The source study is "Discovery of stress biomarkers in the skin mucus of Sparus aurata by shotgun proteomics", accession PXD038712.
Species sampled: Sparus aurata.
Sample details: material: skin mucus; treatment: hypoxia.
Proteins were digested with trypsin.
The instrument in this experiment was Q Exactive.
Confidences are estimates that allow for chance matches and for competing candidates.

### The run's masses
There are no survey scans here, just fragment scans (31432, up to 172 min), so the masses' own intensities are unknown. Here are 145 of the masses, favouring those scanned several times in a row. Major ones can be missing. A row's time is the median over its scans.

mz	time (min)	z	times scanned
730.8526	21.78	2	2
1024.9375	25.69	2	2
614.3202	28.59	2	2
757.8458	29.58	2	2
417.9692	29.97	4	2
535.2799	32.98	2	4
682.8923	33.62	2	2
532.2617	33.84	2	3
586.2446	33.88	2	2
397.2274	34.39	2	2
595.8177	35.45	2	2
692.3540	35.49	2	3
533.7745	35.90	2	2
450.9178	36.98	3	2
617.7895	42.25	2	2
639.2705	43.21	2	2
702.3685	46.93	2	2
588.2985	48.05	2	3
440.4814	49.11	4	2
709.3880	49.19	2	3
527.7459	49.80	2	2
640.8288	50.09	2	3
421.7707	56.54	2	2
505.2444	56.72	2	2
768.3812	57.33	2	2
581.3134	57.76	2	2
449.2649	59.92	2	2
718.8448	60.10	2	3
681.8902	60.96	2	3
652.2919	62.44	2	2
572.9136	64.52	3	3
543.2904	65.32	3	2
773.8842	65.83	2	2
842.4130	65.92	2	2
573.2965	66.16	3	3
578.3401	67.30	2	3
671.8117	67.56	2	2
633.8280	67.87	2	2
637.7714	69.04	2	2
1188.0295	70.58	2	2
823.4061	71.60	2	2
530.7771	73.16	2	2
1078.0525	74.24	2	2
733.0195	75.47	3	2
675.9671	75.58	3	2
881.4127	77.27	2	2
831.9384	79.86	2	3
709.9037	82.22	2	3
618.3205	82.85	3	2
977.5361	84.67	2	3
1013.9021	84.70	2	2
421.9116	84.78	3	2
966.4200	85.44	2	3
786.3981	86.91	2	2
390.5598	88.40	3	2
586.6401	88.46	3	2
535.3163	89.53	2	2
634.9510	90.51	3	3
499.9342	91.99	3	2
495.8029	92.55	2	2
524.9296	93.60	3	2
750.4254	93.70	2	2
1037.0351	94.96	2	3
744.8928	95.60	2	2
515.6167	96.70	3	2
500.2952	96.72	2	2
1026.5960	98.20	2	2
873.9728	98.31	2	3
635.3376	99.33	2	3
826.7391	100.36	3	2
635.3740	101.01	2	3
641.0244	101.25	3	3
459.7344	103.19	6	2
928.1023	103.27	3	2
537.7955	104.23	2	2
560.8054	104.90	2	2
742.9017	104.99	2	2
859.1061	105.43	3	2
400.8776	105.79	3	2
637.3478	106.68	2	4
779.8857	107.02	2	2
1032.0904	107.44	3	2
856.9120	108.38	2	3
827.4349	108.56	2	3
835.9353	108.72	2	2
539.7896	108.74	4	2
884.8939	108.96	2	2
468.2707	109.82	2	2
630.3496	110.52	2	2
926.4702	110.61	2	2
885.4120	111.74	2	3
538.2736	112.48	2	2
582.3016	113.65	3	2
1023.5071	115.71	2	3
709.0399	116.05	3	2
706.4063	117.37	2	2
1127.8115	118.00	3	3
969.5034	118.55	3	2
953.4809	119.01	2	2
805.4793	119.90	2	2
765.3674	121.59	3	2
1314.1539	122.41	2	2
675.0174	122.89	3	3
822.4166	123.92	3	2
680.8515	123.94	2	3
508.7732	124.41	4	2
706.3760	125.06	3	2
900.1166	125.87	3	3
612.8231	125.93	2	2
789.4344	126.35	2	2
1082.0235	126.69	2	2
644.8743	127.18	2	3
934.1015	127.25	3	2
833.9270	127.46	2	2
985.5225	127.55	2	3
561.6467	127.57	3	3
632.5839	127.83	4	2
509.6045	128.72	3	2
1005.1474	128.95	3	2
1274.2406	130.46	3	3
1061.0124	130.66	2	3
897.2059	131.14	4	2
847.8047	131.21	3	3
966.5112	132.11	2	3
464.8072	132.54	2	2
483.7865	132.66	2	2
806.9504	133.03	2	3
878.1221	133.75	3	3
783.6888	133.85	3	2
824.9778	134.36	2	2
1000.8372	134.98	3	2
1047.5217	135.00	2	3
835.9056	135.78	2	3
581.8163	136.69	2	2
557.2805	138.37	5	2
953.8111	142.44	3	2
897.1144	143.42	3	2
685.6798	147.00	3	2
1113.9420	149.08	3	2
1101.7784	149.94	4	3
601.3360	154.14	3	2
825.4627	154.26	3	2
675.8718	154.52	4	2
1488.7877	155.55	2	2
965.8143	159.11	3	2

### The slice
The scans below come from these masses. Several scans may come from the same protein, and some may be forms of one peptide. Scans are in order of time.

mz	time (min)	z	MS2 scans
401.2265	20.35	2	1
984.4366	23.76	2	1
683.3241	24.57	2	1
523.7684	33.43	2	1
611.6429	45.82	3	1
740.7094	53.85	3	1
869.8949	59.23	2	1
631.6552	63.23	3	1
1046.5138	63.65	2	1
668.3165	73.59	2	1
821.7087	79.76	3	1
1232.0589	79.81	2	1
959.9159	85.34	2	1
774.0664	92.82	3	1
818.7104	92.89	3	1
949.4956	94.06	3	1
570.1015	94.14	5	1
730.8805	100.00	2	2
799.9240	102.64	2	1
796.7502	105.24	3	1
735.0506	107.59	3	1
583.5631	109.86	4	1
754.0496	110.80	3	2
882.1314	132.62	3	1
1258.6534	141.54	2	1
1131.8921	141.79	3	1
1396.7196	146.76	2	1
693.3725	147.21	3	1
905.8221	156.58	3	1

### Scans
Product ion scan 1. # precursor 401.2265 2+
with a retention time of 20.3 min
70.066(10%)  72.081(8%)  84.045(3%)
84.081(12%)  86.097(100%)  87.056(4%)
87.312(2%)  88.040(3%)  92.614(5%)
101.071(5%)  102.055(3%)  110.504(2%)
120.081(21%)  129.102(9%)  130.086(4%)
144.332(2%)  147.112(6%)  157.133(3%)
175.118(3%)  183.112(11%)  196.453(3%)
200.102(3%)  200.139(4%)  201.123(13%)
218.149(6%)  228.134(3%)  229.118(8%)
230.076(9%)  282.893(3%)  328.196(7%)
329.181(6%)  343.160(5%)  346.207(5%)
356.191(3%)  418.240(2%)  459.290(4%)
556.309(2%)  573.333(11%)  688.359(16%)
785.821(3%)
Putative IDs:
#1 LDNIQAK (95%)
Peak annotations: imm(Q-NH3) at 84.045 | imm(K-NH3) at 84.081 | imm(L/I) at 86.097 | imm(N) at 87.056 | imm(D) at 88.040 | imm(Q) at 101.071 | y1-H2O at 129.102 | y1-NH3 at 130.086 | y1 at 147.112 | internal-QA at 200.102 | y2-H2O at 200.139 | a2 at 201.123 | y2 at 218.149 | internal-NI at 228.134 | b2 at 229.118 | internal-DN at 230.076 | y3-H2O at 328.196 | y3-NH3 at 329.181 | b3 at 343.160 | y3 at 346.207 | internal-NIQ at 356.191 | y4 at 459.290 | y5-NH3 at 556.309 | y5 at 573.333 | y6 at 688.359

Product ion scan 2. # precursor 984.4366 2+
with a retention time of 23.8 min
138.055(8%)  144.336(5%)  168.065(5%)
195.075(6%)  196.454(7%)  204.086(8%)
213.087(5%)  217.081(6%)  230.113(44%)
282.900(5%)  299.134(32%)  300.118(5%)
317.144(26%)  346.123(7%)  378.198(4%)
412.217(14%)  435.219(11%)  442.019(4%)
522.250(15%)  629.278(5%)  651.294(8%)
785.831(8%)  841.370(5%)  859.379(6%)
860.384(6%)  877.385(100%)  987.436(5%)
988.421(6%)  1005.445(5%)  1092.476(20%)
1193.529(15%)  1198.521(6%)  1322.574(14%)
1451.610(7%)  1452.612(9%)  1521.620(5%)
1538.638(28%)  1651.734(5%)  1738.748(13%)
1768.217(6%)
Putative IDs:
#1 TQSISEETSQPEESGGSSK (99%)
Peak annotations: b2-NH3 at 213.087 | internal-SE at 217.081 | b2 at 230.113 | b3-H2O at 299.134 | b3-NH3 at 300.118 | b3 at 317.144 | internal-SEE at 346.123 | y4 at 378.198 | b4-H2O at 412.217 | y5 at 435.219 | y6 at 522.250 | b6-NH3 at 629.278 | y7 at 651.294 | y9 at 877.385 | y10-H2O at 987.436 | y10-NH3 at 988.421 | y10 at 1005.445 | y11 at 1092.476 | y12 at 1193.529 | y13 at 1322.574 | y14 at 1451.610 | y14 M+1 at 1452.612 | y15-NH3 at 1521.620 | y15 at 1538.638 | y16 at 1651.734 | y17 at 1738.748

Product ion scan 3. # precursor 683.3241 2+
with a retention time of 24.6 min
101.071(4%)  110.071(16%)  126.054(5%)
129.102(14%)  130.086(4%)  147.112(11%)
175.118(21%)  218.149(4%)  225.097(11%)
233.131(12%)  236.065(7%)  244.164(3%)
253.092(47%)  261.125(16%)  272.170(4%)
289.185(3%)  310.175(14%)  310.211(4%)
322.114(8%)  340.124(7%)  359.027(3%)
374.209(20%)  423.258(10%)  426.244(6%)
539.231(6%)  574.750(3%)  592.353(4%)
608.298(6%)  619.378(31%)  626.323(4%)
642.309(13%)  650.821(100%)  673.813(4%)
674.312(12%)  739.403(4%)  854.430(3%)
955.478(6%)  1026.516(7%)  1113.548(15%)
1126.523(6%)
Putative IDs:
#1 DHSATDLAEHAAK (99%)
Peak annotations: imm(H) at 110.071 | y1-H2O at 129.102 | y1-NH3 at 130.086 | y1 at 147.112 | y2 at 218.149 | a2 at 225.097 | b2 at 253.092 | y3 at 289.185 | b3-H2O at 322.114 | b3 at 340.124 | y4 at 426.244 | b10++ at 539.231 | b11++ at 574.750 | y6 at 626.323 | precursor-H2O++ at 674.312 | y7 at 739.403 | y8 at 854.430 | y9 at 955.478 | y10 at 1026.516 | y11 at 1113.548

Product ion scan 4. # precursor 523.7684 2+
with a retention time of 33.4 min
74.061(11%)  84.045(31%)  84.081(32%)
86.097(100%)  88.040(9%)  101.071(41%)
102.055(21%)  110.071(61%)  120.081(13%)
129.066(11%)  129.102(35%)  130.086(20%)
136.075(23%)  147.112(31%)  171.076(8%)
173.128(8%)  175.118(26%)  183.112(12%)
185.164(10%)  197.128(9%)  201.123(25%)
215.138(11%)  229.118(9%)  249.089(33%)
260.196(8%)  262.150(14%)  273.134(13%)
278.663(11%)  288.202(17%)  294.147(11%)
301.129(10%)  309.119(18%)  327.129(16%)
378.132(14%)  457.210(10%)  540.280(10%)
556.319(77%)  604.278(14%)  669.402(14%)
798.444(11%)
Putative IDs:
#1 M(+15.99)TEIPAVNR (99%)
Peak annotations: imm(T) at 74.061 | imm(E-H2O) at 84.045 | imm(L/I) at 86.097 | imm(E) at 102.055 | y1 at 175.118 | b2 at 249.089 | y5++ at 278.663 | b3 at 378.132 | y5 at 556.319 | y6 at 669.402 | y7 at 798.444

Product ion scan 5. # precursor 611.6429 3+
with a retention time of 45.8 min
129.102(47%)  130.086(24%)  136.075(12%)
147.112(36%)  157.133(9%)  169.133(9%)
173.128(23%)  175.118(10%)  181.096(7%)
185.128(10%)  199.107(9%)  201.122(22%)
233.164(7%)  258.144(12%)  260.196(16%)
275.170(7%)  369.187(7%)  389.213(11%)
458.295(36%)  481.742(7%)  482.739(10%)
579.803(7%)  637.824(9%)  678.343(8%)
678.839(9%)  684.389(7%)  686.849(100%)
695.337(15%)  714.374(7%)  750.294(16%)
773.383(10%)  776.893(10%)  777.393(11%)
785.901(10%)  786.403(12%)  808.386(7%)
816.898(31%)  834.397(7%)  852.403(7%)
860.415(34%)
Putative IDs:
#1 ISSGVDEFRQPEVNQK (99%)
Peak annotations: y1-H2O at 129.102 | y1-NH3 at 130.086 | y1 at 147.112 | a2 at 173.128 | b2 at 201.122 | y2-NH3 at 258.144 | y2 at 275.170 | y3 at 389.213 | y10++ at 637.824 | y11++ at 695.337 | y6 at 714.374 | y13++ at 773.383 | y14-NH3++ at 808.386 | y14++ at 816.898 | y15++ at 860.415

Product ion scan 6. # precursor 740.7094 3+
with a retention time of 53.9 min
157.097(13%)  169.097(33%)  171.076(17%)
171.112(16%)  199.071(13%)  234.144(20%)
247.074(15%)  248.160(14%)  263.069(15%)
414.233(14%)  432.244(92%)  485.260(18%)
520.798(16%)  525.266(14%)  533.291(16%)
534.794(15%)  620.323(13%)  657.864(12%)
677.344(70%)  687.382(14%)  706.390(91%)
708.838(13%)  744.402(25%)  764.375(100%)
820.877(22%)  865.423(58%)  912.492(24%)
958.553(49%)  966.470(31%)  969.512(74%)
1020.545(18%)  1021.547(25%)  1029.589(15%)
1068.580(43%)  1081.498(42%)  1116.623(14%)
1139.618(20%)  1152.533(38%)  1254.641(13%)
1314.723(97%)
Putative IDs:
#1 KPLGQYGPAGVADTTSGSTPTSK (99%)
Peak annotations: internal-GV at 157.097 | internal-PA at 169.097 | internal-LG at 171.112 | y2 at 234.144 | y4-H2O at 414.233 | y4 at 432.244 | b10++ at 485.260 | y5 at 533.291 | b11++ at 534.794 | y6 at 620.323 | y7 at 677.344 | b6 at 687.382 | b7 at 744.402 | y8 at 764.375 | y9 at 865.423 | b9 at 912.492 | y10 at 966.470 | b10 at 969.512 | b11 at 1068.580 | y11 at 1081.498 | b12 at 1139.618 | y12 at 1152.533 | b13 at 1254.641

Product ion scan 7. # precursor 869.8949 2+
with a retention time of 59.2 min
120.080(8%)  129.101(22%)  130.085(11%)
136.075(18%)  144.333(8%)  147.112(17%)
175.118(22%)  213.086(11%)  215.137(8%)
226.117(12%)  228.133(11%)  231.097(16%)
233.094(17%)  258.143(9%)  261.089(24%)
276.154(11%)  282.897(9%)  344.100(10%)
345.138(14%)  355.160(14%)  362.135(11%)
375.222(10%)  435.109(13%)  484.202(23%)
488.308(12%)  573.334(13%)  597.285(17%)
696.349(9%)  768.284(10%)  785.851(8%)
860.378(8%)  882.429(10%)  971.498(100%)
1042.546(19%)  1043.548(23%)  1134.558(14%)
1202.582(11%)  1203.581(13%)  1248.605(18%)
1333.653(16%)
Putative IDs:
#1 METENYPQEEIVEK (99%)
Peak annotations: y1-H2O at 129.101 | y1-NH3 at 130.085 | imm(Y) at 136.075 | y1 at 147.112 | internal-ET-H2O at 213.086 | internal-PQ at 226.117 | internal-ET at 231.097 | a2 at 233.094 | y2-H2O at 258.143 | b2 at 261.089 | y2 at 276.154 | internal-TEN at 345.138 | internal-PQE at 355.160 | b3 at 362.135 | y3 at 375.222 | internal-PQEE at 484.202 | y4 at 488.308 | internal-PQEEI at 597.285 | internal-PQEEIV at 696.349 | b6 at 768.284 | y8 at 971.498 | y9 at 1134.558 | y10 at 1248.605
Further peaks fit a co-eluting peptide: C(+57.02)NC(+57.02)VC(+57.02)PGTVDTPSLR [z=2] - y1 at 175.118 | b3 at 435.109 | y5 at 573.334 | y10 at 1042.546 | y11 at 1202.582

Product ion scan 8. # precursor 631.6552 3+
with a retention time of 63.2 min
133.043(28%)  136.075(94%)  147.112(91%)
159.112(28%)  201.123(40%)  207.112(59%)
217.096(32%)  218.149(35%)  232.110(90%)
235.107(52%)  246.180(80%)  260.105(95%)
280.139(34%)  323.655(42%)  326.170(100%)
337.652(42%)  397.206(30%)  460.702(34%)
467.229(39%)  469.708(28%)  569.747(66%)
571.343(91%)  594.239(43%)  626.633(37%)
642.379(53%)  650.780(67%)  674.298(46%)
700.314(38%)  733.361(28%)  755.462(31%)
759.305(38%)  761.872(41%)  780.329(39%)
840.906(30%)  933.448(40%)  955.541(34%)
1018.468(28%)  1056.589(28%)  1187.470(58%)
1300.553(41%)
Putative IDs:
#1 AAHEAGHYTAEIAPIDVK (99%)
Peak annotations: imm(Y) at 136.075 | y1 at 147.112 | y2 at 246.180 | b3 at 280.139 | internal-PID at 326.170 | b7++ at 337.652 | internal-APID at 397.206 | b9-H2O++ at 460.702 | b9++ at 469.708 | b11++ at 569.747 | y5 at 571.343 | y6 at 642.379 | b7 at 674.298 | y7 at 755.462 | y9 at 955.541 | y10 at 1056.589

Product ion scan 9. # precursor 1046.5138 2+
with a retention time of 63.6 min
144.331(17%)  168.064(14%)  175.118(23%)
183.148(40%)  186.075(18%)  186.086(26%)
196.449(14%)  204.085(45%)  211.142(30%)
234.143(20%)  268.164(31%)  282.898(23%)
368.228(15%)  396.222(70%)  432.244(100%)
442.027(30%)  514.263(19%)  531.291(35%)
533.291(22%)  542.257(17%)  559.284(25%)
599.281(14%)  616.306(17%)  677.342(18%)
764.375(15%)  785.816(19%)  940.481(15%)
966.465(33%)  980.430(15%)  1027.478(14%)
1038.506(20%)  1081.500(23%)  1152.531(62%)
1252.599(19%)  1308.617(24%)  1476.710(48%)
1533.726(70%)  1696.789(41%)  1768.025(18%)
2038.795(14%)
Compared with scan 6, this peptide measures about 128.09 Da lighter. Shared peaks include scan 6's y2, y4, y5, y7, y8, y10, y11 and y12. Shifted by that mass: scan 6's b6 to 559.284 (b5 here), b7 to 616.306 (b6 here), b11 to 940.481 (b10 here).
Putative IDs:
#1 PLGQYGPAGVADTTSGSTPTSK (99%)
Peak annotations: a2 at 183.148 | internal-GQ at 186.086 | b2 at 211.142 | y2 at 234.143 | b3 at 268.164 | a4 at 368.228 | b4 at 396.222 | y4 at 432.244 | a5 at 531.291 | y5 at 533.291 | b5-NH3 at 542.257 | b5 at 559.284 | b6-NH3 at 599.281 | b6 at 616.306 | y7 at 677.342 | y8 at 764.375 | b10 at 940.481 | y10 at 966.465 | y11 at 1081.500 | y12 at 1152.531 | y14 at 1308.617 | y16 at 1476.710 | y17 at 1533.726 | y18 at 1696.789

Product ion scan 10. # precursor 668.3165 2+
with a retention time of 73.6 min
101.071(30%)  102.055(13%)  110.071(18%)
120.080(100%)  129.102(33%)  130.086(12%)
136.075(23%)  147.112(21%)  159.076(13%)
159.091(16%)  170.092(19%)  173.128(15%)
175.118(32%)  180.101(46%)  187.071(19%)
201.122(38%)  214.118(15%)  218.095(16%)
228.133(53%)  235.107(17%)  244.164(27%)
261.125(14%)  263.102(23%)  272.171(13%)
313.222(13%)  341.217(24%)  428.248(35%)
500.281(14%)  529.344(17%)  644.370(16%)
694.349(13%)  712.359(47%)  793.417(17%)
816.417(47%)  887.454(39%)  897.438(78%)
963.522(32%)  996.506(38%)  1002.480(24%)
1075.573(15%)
Putative IDs:
#1 ADFDAGDDAVALR (90%)
Peak annotations: imm(F) at 120.080 | a2 at 159.076 | y1 at 175.118 | b2 at 187.071 | y5 at 529.344 | y6 at 644.370 | y8 at 816.417 | y9 at 887.454 | y10 at 1002.480

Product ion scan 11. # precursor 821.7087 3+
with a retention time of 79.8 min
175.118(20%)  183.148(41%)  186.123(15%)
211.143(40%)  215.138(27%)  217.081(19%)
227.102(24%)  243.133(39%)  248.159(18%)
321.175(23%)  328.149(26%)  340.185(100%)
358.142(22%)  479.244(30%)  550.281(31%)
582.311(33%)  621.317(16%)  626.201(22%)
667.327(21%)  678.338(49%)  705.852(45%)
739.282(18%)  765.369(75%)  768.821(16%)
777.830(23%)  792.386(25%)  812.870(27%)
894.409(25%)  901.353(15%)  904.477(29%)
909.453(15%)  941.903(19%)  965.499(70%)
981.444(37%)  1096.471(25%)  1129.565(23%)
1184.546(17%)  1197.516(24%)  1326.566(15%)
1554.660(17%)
Putative IDs:
#1 LEPLEPETPMETDSESGAASASSK (99%)
Peak annotations: internal-PL-CO at 183.148 | internal-PL at 211.143 | a2 at 215.138 | internal-TD at 217.081 | internal-EP at 227.102 | b2 at 243.133 | y3 at 321.175 | internal-PET at 328.149 | b3 at 340.185 | internal-PME at 358.142 | y5 at 479.244 | y6 at 550.281 | b5 at 582.311 | y7 at 621.317 | internal-PLEPET at 667.327 | y8 at 678.338 | y9 at 765.369 | y16-H2O++ at 768.821 | y16++ at 777.830 | y10 at 894.409 | b8 at 909.453 | y11 at 981.444 | y12 at 1096.471 | y13 at 1197.516 | y14 at 1326.566 | y16 at 1554.660

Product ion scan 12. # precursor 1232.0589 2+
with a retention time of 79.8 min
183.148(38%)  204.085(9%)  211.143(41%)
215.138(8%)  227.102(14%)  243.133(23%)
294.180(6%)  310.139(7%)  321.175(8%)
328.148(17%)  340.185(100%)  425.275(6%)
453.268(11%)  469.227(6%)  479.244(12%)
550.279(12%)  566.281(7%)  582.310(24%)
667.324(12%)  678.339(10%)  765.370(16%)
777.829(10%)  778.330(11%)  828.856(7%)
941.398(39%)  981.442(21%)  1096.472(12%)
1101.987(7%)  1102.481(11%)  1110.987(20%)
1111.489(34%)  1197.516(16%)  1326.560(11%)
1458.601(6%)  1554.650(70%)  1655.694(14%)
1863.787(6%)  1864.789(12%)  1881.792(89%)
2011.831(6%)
The same neutral mass as scan 11, at another charge and at about the same time. The peaks in common include scan 11's y8, y9, y11, y12, y13, y14, y16 and y16++.
Putative IDs:
#1 LEPLEPETPMETDSESGAASASSK (99%)
Peak annotations: internal-PL-CO at 183.148 | internal-PL at 211.143 | a2 at 215.138 | internal-EP at 227.102 | b2 at 243.133 | internal-PET-H2O at 310.139 | y3 at 321.175 | internal-PET at 328.148 | b3 at 340.185 | a4 at 425.275 | b4 at 453.268 | internal-EPLE at 469.227 | y5 at 479.244 | y6 at 550.279 | internal-PLEPE at 566.281 | b5 at 582.310 | internal-PLEPET at 667.324 | y8 at 678.339 | y9 at 765.370 | y16++ at 777.829 | y16++ M+1 at 778.330 | y19++ at 941.398 | y11 at 981.442 | y12 at 1096.472 | y22-H2O++ at 1101.987 | y22-NH3++ at 1102.481 | y22++ at 1110.987 | y22++ M+1 at 1111.489 | y13 at 1197.516 | y14 at 1326.560 | y16 at 1554.650 | y17 at 1655.694 | y19-H2O at 1863.787 | y19-H2O M+1 at 1864.789 | y19 at 1881.792

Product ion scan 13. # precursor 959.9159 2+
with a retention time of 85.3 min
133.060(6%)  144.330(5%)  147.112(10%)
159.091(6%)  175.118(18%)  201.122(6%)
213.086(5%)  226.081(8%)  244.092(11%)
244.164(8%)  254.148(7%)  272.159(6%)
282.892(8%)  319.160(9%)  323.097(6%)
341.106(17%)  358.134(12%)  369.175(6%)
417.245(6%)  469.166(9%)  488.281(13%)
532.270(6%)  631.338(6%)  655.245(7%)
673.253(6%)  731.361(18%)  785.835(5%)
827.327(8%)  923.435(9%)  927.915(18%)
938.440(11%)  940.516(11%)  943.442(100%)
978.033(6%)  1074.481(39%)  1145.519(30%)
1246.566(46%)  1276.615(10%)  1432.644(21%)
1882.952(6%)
Putative IDs:
#1 ENDQWTAMPDNEAIER (99%)
Peak annotations: imm(W) at 159.091 | y1 at 175.118 | internal-PD at 213.086 | b2-H2O at 226.081 | b2 at 244.092 | b3-H2O at 341.106 | internal-NDQ at 358.134 | y3 at 417.245 | b4-H2O at 469.166 | y4 at 488.281 | b5-H2O at 655.245 | b5 at 673.253 | y6 at 731.361 | b7-H2O at 827.327 | y8 at 943.442 | y9 at 1074.481 | y10 at 1145.519 | y11 at 1246.566 | y12 at 1432.644

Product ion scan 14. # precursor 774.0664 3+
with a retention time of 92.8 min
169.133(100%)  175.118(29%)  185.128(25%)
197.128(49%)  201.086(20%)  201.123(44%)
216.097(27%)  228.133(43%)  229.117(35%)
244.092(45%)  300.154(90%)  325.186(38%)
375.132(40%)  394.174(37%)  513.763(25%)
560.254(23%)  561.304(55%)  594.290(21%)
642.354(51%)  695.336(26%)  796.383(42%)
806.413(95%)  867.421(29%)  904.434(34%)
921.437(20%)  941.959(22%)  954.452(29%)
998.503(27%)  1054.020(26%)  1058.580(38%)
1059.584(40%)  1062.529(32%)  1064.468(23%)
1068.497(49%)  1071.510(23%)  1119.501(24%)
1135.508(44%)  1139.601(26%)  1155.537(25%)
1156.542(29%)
Putative IDs:
#1 PVQLSDRETLLNSATTSLC(+57.02)SK (99%)
Peak annotations: a2 at 169.133 | b2 at 197.128 | internal-LS at 201.123 | internal-VQ at 228.133 | b3 at 325.186 | y3 at 394.174 | b9++ at 513.763 | b10-H2O++ at 561.304 | y5 at 594.290 | y6 at 695.336 | y7 at 796.383 | y8 at 867.421 | y17++ at 941.959 | y9 at 954.452 | y18++ at 998.503 | y19-NH3++ at 1054.020 | y19++ at 1062.529 | y10 at 1068.497 | b10 at 1139.601

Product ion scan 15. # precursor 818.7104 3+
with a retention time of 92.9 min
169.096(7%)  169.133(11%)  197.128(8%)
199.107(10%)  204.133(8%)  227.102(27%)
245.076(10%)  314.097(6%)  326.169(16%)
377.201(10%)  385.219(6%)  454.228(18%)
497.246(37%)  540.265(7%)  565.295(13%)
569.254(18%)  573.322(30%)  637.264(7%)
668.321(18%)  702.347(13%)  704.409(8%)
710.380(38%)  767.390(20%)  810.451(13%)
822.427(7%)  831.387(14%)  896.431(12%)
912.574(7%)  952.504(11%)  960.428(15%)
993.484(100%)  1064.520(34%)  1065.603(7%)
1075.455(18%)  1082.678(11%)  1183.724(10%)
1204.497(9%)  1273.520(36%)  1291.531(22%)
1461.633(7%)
Putative IDs:
#1 KVMEDVEEDESVAPEVVDSYGK (99%)
Peak annotations: internal-AP at 169.096 | internal-PE-CO at 199.107 | y2 at 204.133 | internal-PE at 227.102 | internal-ED at 245.076 | internal-PEV at 326.169 | y4 at 454.228 | y9++ at 497.246 | internal-PEVVD at 540.265 | y5 at 569.254 | b11-H2O++ at 637.264 | y6 at 668.321 | b6 at 702.347 | y7 at 767.390 | b7 at 831.387 | y8 at 896.431 | b8 at 960.428 | y9 at 993.484 | y10 at 1064.520 | b9 at 1075.455 | b10 at 1204.497 | b11-H2O at 1273.520 | b11 at 1291.531 | b13 at 1461.633

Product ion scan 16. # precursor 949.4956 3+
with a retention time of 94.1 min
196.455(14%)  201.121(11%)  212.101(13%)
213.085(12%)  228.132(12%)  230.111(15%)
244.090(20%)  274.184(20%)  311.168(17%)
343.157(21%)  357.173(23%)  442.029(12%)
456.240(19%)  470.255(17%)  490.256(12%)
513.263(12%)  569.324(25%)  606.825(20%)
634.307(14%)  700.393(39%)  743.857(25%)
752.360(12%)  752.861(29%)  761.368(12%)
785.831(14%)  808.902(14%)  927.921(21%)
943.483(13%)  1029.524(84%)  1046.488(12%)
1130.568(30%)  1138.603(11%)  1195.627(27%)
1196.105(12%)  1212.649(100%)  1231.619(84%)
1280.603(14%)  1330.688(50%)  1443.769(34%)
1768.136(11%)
Putative IDs:
#1 QTVQDTVHIFQHSIPTEGKPITNQK (90%)
Peak annotations: internal-TV at 201.121 | b2-H2O at 212.101 | b2-NH3 at 213.085 | internal-VQ at 228.132 | b2 at 230.111 | internal-QD at 244.090 | b3-H2O at 311.168 | internal-VQD at 343.157 | y4 at 490.256 | internal-PTEGK at 513.263 | y11++ at 606.825 | y6 at 700.393 | b13-H2O++ at 752.360 | b13-NH3++ at 752.861 | b13++ at 761.368 | b14-H2O++ at 808.902 | precursor-H2O+++ at 943.483 | y18-NH3++ at 1029.524 | y21++ at 1195.627 | y11 at 1212.649 | b11-NH3 at 1280.603

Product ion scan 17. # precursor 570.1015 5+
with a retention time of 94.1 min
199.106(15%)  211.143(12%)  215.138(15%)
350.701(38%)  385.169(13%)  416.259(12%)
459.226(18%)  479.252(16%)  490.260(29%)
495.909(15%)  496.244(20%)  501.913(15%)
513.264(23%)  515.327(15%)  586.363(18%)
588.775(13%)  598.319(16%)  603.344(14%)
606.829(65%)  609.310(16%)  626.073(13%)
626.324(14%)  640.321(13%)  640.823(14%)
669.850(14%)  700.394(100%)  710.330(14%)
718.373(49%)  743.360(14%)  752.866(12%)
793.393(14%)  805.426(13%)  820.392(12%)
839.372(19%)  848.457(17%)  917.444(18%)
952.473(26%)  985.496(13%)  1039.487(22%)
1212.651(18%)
Same neutral mass as scan 16, in a different charge state and at about the same time. Recurring here: scan 16's y4, y6, y11 and y11++.
Putative IDs:
#1 QTVQDTVHIFQHSIPTEGKPITNQK (60%)
#2 another sequence or form (40%)
Peak annotations: y6++ at 350.701 | internal-PTEG at 385.169 | y4 at 490.260 | internal-PTEGK at 513.264 | y11-NH3++ at 598.319 | y5 at 603.344 | y11++ at 606.829 | b11-H2O++ at 640.321 | b11-H2O++ M+1 at 640.823 | y6 at 700.394 | y11 at 1212.651

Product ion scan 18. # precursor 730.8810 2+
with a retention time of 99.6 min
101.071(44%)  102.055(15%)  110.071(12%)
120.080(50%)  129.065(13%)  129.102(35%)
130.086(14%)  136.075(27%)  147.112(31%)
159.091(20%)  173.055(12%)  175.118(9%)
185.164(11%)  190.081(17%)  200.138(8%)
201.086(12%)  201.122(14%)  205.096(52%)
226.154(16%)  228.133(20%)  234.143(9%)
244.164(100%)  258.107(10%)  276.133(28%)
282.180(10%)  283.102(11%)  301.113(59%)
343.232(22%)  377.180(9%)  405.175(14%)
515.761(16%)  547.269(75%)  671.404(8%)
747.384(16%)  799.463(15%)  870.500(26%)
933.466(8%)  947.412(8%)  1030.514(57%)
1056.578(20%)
Putative IDs:
#1 FGAEWAQNTIVPK (99%)
Peak annotations: imm(Q) at 101.071 | imm(E) at 102.055 | imm(F) at 120.080 | internal-GA at 129.065 | y1-H2O at 129.102 | y1-NH3 at 130.086 | y1 at 147.112 | imm(W) at 159.091 | internal-AE at 201.086 | b2 at 205.096 | y2-H2O at 226.154 | y2 at 244.164 | internal-GAE at 258.107 | b3 at 276.133 | y3 at 343.232 | a4 at 377.180 | b4 at 405.175 | y6 at 671.404 | y7 at 799.463 | y8 at 870.500 | y9 at 1056.578

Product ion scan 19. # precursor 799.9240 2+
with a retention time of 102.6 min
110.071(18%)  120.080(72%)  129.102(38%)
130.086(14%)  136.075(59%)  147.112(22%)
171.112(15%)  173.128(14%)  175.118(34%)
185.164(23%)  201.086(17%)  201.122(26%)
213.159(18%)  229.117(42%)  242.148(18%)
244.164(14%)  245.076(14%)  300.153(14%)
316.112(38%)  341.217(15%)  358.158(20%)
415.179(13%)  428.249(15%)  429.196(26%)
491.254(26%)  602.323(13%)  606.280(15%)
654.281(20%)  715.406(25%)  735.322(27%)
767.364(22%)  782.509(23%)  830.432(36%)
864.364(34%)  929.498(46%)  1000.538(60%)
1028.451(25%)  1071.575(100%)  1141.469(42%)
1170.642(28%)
Putative IDs:
#1 LDEAVAAVDLAQVER (99%)
Peak annotations: y1 at 175.118 | a2 at 201.122 | b2 at 229.117 | internal-AVA at 242.148 | internal-EAV at 300.153 | internal-DEA at 316.112 | b3 at 358.158 | internal-DEAV at 415.179 | b4 at 429.196 | y5 at 602.323 | y6 at 715.406 | y7 at 830.432 | y8 at 929.498 | y9 at 1000.538 | y10 at 1071.575 | y11 at 1170.642
Further peaks fit a co-eluting peptide: VLQPPGGGSSNLFGGYEEDSAASR [z=3] - b2 at 213.159 | b3 at 341.217 | y5 at 491.254 | y6 at 606.280 | y7 at 735.322 | y8 at 864.364 | y11 at 1141.469

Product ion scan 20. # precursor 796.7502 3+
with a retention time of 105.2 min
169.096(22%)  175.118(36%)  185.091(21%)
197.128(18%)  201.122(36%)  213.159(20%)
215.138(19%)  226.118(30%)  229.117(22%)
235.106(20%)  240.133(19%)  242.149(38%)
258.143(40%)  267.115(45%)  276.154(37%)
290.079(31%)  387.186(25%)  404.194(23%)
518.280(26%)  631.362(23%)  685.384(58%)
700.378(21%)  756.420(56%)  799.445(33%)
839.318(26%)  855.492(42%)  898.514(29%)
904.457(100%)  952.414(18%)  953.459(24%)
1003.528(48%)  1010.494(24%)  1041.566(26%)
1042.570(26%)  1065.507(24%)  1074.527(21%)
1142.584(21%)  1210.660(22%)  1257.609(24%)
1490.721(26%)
Putative IDs:
#1 KLQIGC(+57.02)VVEDDKVGTDILEEK (99%)
Peak annotations: internal-VE-CO at 201.122 | internal-VE at 229.117 | internal-LQ at 242.149 | y2-H2O at 258.143 | y2 at 276.154 | y3-H2O at 387.186 | y4 at 518.280 | y5 at 631.362 | b6 at 700.378 | b7 at 799.445 | b8 at 898.514 | y8 at 904.457 | y17++ at 953.459 | y9 at 1003.528 | y19-NH3++ at 1065.507 | b10 at 1142.584 | b11 at 1257.609 | y13 at 1490.721

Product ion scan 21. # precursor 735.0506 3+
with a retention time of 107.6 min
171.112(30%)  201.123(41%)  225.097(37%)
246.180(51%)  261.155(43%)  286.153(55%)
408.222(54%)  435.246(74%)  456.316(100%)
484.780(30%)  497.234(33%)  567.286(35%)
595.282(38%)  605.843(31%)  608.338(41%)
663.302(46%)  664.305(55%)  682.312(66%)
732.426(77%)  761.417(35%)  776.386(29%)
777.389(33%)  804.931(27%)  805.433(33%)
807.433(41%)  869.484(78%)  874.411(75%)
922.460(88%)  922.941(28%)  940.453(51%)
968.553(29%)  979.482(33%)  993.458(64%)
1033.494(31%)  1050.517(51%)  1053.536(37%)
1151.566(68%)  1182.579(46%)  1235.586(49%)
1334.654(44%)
Putative IDs:
#1 ISQEHSPVDLEVHFEPLVK (99%)
Peak annotations: b2 at 201.123 | internal-HS at 225.097 | y2 at 246.180 | y7++ at 435.246 | y4 at 456.316 | y8++ at 484.780 | b9++ at 497.234 | a5 at 567.286 | b5 at 595.282 | y10++ at 605.843 | b6-H2O at 664.305 | b6 at 682.312 | y6 at 732.426 | y13++ at 761.417 | y14++ at 804.931 | y14++ M+1 at 805.433 | y7 at 869.484 | b15++ at 874.411 | b16++ at 922.941 | y8 at 968.553 | b17++ at 979.482 | b9 at 993.458 | b11 at 1235.586 | b12 at 1334.654

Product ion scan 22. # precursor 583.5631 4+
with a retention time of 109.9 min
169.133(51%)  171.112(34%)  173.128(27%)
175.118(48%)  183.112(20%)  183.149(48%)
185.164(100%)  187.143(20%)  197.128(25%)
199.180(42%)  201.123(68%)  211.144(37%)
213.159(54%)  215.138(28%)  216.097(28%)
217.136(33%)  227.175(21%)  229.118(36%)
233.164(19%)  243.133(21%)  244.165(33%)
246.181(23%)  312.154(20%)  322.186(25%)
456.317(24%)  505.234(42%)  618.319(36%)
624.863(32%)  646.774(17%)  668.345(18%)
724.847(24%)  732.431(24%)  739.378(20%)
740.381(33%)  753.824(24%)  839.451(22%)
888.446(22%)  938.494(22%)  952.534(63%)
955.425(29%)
Relative to scan 21, this peptide measures about 128.09 Da heavier. Recurring here: scan 21's y2, y4 and y6.
Putative IDs:
#1 KISQEHSPVDLEVHFEPLVK (60%)
#2 another sequence or form (40%)
Peak annotations: y2 at 246.181 | y4 at 456.317 | y17+++ at 668.345 | y6 at 732.431

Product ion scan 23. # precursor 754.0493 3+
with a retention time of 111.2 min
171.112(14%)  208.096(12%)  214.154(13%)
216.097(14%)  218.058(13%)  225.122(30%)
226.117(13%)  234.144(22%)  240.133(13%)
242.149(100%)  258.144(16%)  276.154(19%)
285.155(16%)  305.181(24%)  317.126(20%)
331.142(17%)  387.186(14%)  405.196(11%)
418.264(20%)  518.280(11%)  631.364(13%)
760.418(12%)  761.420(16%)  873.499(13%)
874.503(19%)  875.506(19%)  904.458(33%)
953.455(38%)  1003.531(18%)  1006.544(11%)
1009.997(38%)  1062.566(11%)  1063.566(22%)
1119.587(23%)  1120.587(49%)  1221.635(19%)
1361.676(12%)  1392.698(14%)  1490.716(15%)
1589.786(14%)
Compared with scan 20, this peptide measures about 128.10 Da lighter. Shared peaks include that scan's y2, y4, y5, y8, y9, y13 and y17++.
Putative IDs:
#1 LQIGC(+57.02)VVEDDKVGTDILEEK (99%)
Peak annotations: internal-IG at 171.112 | a2 at 214.154 | internal-GC(+57.02) at 218.058 | b2-NH3 at 225.122 | b2 at 242.149 | y2-H2O at 258.144 | y2 at 276.154 | internal-GC(+57.02)V at 317.126 | internal-IGC(+57.02) at 331.142 | y3-H2O at 387.186 | y3 at 405.196 | y4 at 518.280 | y5 at 631.364 | y8 at 904.458 | y17++ at 953.455 | y9 at 1003.531 | y18++ at 1009.997 | y12 at 1361.676 | y13 at 1490.716 | y14 at 1589.786

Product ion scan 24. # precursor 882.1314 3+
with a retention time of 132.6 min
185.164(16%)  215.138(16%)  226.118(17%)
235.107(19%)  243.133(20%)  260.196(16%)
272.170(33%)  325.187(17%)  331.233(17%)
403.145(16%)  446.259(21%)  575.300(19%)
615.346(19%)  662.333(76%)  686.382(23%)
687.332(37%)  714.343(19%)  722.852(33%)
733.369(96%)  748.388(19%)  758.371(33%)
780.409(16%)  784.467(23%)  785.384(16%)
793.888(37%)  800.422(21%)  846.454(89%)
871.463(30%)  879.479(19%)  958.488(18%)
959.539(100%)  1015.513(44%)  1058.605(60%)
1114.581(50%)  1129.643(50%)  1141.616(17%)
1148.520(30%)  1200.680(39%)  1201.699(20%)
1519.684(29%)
Putative IDs:
#1 KGGTVTAANASGVSDGAAAVLIASEDALK (99%)
Peak annotations: b3-NH3 at 226.118 | y2 at 260.196 | y3 at 331.233 | internal-ASED at 403.145 | y4 at 446.259 | y5 at 575.300 | b7 at 615.346 | y6 at 662.333 | b8 at 686.382 | b16++ at 687.332 | b17-NH3++ at 714.343 | b17++ at 722.852 | y7 at 733.369 | b18++ at 758.371 | b19++ at 793.888 | b9 at 800.422 | y8 at 846.454 | b10 at 871.463 | b11 at 958.488 | y9 at 959.539 | b12 at 1015.513 | y10 at 1058.605 | b13 at 1114.581 | y11 at 1129.643 | y12 at 1200.680

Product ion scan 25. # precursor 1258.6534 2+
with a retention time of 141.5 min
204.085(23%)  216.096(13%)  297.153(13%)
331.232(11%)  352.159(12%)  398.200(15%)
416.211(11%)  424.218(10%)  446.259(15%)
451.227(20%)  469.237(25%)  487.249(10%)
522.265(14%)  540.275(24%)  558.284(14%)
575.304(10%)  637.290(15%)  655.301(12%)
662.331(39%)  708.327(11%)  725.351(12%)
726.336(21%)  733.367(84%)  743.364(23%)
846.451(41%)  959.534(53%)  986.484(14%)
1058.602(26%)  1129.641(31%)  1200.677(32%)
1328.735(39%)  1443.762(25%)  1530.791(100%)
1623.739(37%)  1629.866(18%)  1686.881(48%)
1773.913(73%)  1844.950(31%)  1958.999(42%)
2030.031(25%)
Compared with scan 24, this peptide measures about 128.08 Da lighter. Shared peaks include scan 24's y5, y6, y7, y8, y9, y10, y11 and y12. Moved by the same mass: scan 24's b13 to 986.484 (b12 here).
Putative IDs:
#1 GGTVTAANASGVSDGAAAVLIASEDALK (90%)
Peak annotations: b3 at 216.096 | b4-H2O at 297.153 | y3 at 331.232 | b5-H2O at 398.200 | b5 at 416.211 | y4 at 446.259 | b6-H2O at 469.237 | b6 at 487.249 | b7-H2O at 540.275 | b7 at 558.284 | y5 at 575.304 | b8-NH3 at 655.301 | y6 at 662.331 | b9-H2O at 725.351 | b9-NH3 at 726.336 | y7 at 733.367 | b9 at 743.364 | y8 at 846.451 | y9 at 959.534 | b12 at 986.484 | y10 at 1058.602 | y11 at 1129.641 | y12 at 1200.677 | y14 at 1328.735 | y15 at 1443.762 | y16 at 1530.791 | y17 at 1629.866 | y18 at 1686.881 | y19 at 1773.913 | y20 at 1844.950 | y21 at 1958.999 | y22 at 2030.031

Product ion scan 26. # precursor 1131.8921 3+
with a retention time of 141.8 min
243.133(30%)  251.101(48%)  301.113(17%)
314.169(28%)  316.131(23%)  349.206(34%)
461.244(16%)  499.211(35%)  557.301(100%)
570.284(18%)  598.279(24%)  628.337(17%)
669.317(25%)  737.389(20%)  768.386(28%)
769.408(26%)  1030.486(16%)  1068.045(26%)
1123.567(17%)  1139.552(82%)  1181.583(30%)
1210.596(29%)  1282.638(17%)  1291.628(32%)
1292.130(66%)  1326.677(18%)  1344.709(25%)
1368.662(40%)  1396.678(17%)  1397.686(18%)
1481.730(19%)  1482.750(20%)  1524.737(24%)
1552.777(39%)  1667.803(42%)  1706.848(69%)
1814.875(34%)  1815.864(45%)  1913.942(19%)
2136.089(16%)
Putative IDs:
#1 SYIEGYVPSQADVAVFDAISAAPSADLC(+57.02)HALR (90%)
Peak annotations: b2 at 251.101 | internal-PSQAD at 499.211 | y10++ at 570.284 | internal-PSQADV at 598.279 | y15-NH3++ at 768.386 | y6 at 769.408 | y10 at 1139.552 | y11 at 1210.596 | y25++ at 1291.628 | y25++ M+1 at 1292.130 | y13 at 1368.662 | y14 at 1481.730 | y15 at 1552.777 | y16 at 1667.803 | y17 at 1814.875 | y17 M+1 at 1815.864 | y18 at 1913.942

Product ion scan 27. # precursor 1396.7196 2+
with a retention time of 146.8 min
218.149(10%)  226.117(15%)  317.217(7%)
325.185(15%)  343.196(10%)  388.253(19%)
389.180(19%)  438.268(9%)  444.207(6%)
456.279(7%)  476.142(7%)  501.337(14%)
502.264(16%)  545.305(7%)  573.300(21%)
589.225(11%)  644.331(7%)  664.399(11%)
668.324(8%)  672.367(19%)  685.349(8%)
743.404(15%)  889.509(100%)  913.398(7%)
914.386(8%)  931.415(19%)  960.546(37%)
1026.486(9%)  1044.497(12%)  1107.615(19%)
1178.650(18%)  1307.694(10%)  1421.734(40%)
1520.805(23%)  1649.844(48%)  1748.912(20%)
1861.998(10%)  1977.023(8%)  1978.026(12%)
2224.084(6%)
Putative IDs:
#1 AGLTLNDMDLVEVNEAFAPQYLAVAK (90%)
Peak annotations: y2 at 218.149 | internal-PQ at 226.117 | y3 at 317.217 | b4-H2O at 325.185 | b4 at 343.196 | y4 at 388.253 | internal-PQY at 389.180 | b5-H2O at 438.268 | internal-TLND at 444.207 | b5 at 456.279 | internal-NDMD at 476.142 | y5 at 501.337 | internal-PQYL at 502.264 | internal-PQYLA at 573.300 | y6 at 664.399 | b7-NH3 at 668.324 | internal-PQYLAV at 672.367 | b7 at 685.349 | y8 at 889.509 | b9-H2O at 913.398 | b9-NH3 at 914.386 | b9 at 931.415 | y9 at 960.546 | b10-H2O at 1026.486 | b10 at 1044.497 | y10 at 1107.615 | y11 at 1178.650 | y12 at 1307.694 | y13 at 1421.734 | y14 at 1520.805 | y15 at 1649.844 | y16 at 1748.912 | y17 at 1861.998 | y18 at 1977.023 | y18 M+1 at 1978.026

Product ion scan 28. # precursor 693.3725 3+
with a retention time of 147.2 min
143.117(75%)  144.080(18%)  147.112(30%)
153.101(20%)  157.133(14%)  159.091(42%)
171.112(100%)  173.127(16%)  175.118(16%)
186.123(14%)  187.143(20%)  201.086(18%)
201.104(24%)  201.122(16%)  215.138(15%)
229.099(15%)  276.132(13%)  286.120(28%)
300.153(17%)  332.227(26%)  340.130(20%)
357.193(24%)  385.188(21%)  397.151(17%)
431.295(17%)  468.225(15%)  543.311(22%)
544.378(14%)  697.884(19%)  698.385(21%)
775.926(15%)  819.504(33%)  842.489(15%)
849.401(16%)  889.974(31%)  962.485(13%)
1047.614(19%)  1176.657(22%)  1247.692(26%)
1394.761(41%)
Putative IDs:
#1 VAEPMGVFAEDIFQLVGKK (99%)
Peak annotations: a2 at 143.117 | y1 at 147.112 | b2-H2O at 153.101 | b2 at 171.112 | internal-GK at 186.123 | internal-AE at 201.086 | internal-PM-CO at 201.104 | internal-PM at 229.099 | internal-FQ at 276.132 | internal-PMG at 286.120 | b3 at 300.153 | y3 at 332.227 | internal-PMGV at 385.188 | y4 at 431.295 | y5 at 544.378 | y12++ at 697.884 | y12++ M+1 at 698.385 | y14++ at 775.926 | y7 at 819.504 | y16++ at 889.974 | y9 at 1047.614 | y10 at 1176.657 | y11 at 1247.692 | y12 at 1394.761

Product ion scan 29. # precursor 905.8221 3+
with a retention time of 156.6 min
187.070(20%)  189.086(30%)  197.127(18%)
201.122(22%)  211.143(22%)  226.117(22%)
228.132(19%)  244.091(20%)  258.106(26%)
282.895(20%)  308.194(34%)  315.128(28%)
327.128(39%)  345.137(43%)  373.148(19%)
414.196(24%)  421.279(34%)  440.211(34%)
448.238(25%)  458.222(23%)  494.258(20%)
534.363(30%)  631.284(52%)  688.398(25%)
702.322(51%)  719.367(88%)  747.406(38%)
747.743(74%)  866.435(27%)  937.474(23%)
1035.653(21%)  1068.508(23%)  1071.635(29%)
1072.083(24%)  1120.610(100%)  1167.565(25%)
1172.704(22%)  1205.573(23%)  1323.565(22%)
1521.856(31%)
Putative IDs:
#1 TSSSLPPIILLQFLHMAFPQFAEK (90%)
Peak annotations: b2 at 189.086 | b3-H2O at 258.106 | internal-LPP at 308.194 | b4-H2O at 345.137 | internal-LPPI at 421.279 | b5-H2O at 458.222 | y4 at 494.258 | internal-PPIIL at 534.363 | y6 at 719.367 | y7 at 866.435 | y8 at 937.474 | y9 at 1068.508 | y18++ at 1072.083 | y19++ at 1120.610 | y10 at 1205.573

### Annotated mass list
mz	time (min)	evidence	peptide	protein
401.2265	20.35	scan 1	LDNIQAK	GST3
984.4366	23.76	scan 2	TQSISEETSQPEESGGSSK	bin2b
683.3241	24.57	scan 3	DHSATDLAEHAAK	ACAA2
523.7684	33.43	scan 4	M(+15.99)TEIPAVNR	GST3
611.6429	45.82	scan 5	ISSGVDEFRQPEVNQK	RCOR1
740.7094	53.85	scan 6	KPLGQYGPAGVADTTSGSTPTSK	EEF1B2
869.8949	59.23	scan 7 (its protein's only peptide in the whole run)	METENYPQEEIVEK	LARP7 (rests on one peptide)
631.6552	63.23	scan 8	AAHEAGHYTAEIAPIDVK	ACAA2
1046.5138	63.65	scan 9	PLGQYGPAGVADTTSGSTPTSK	EEF1B2
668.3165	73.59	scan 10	ADFDAGDDAVALR	ANXA3
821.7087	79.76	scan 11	LEPLEPETPMETDSESGAASASSK	USP14
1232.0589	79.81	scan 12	LEPLEPETPMETDSESGAASASSK	USP14
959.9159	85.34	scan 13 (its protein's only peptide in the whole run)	ENDQWTAMPDNEAIER	si:ch73-252i11.1 (rests on one peptide)
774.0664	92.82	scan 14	PVQLSDRETLLNSATTSLC(+57.02)SK	CCT4
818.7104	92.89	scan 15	KVMEDVEEDESVAPEVVDSYGK	NANS
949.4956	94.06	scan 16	QTVQDTVHIFQHSIPTEGKPITNQK	BLMH
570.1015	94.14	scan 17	QTVQDTVHIFQHSIPTEGKPITNQK (uncertain)	BLMH, if the peptide is right
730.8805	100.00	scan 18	FGAEWAQNTIVPK	PPP2R1B
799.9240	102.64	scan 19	LDEAVAAVDLAQVER	COG4
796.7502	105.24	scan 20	KLQIGC(+57.02)VVEDDKVGTDILEEK	EEF1B2
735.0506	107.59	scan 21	ISQEHSPVDLEVHFEPLVK	PPP2R1B
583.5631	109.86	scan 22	KISQEHSPVDLEVHFEPLVK (uncertain)	PPP2R1B, if the peptide is right
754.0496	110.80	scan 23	LQIGC(+57.02)VVEDDKVGTDILEEK	EEF1B2
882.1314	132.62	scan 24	KGGTVTAANASGVSDGAAAVLIASEDALK	ACAA2
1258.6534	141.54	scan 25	GGTVTAANASGVSDGAAAVLIASEDALK	ACAA2
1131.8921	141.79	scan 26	SYIEGYVPSQADVAVFDAISAAPSADLC(+57.02)HALR	EEF1B2
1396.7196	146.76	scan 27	AGLTLNDMDLVEVNEAFAPQYLAVAK	ACAA2
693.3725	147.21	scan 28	VAEPMGVFAEDIFQLVGKK	NANS
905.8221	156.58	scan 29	TSSSLPPIILLQFLHMAFPQFAEK	USP14

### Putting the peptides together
- Scans 1 and 4: 2 peptides of Glutathione S-transferase (GST3, M9P0A9). These scans cover residues 119-125 and 184-192 of its 222 residues.
- Scans 3, 8, 24, 25 and 27: 5 peptides of 3-ketoacyl-CoA thiolase, mitochondrial (ACAA2, A0A0B4KJJ6). These scans cover residues 26-38, 192-209, 241-269 and 307-332 of its 396 residues.
- Scans 6, 9, 20, 23 and 26: 5 peptides of Elongation factor 1-beta (EEF1B2, A0A671YXD7). These scans cover residues 23-54, 74-96 and 188-208 of its 227 residues.
- Scans 11, 12 and 29: 2 peptides of Ubiquitin carboxyl-terminal hydrolase (USP14, A0A671Y160). These scans cover residues 166-189 and 215-238 of its 491 residues.
- Scans 15 and 28: 2 peptides of N-acetylneuraminate-9-phosphate synthase (NANS, A0A671UX62). These scans cover residues 316-355 of its 359 residues.
- Scans 18 and 21: 2 peptides of Protein phosphatase 2, regulatory subunit A, beta b (PPP2R1B, A0A671WJ40). These scans cover residues 115-133 and 473-485 of its 589 residues. Scan 22 may belong here too.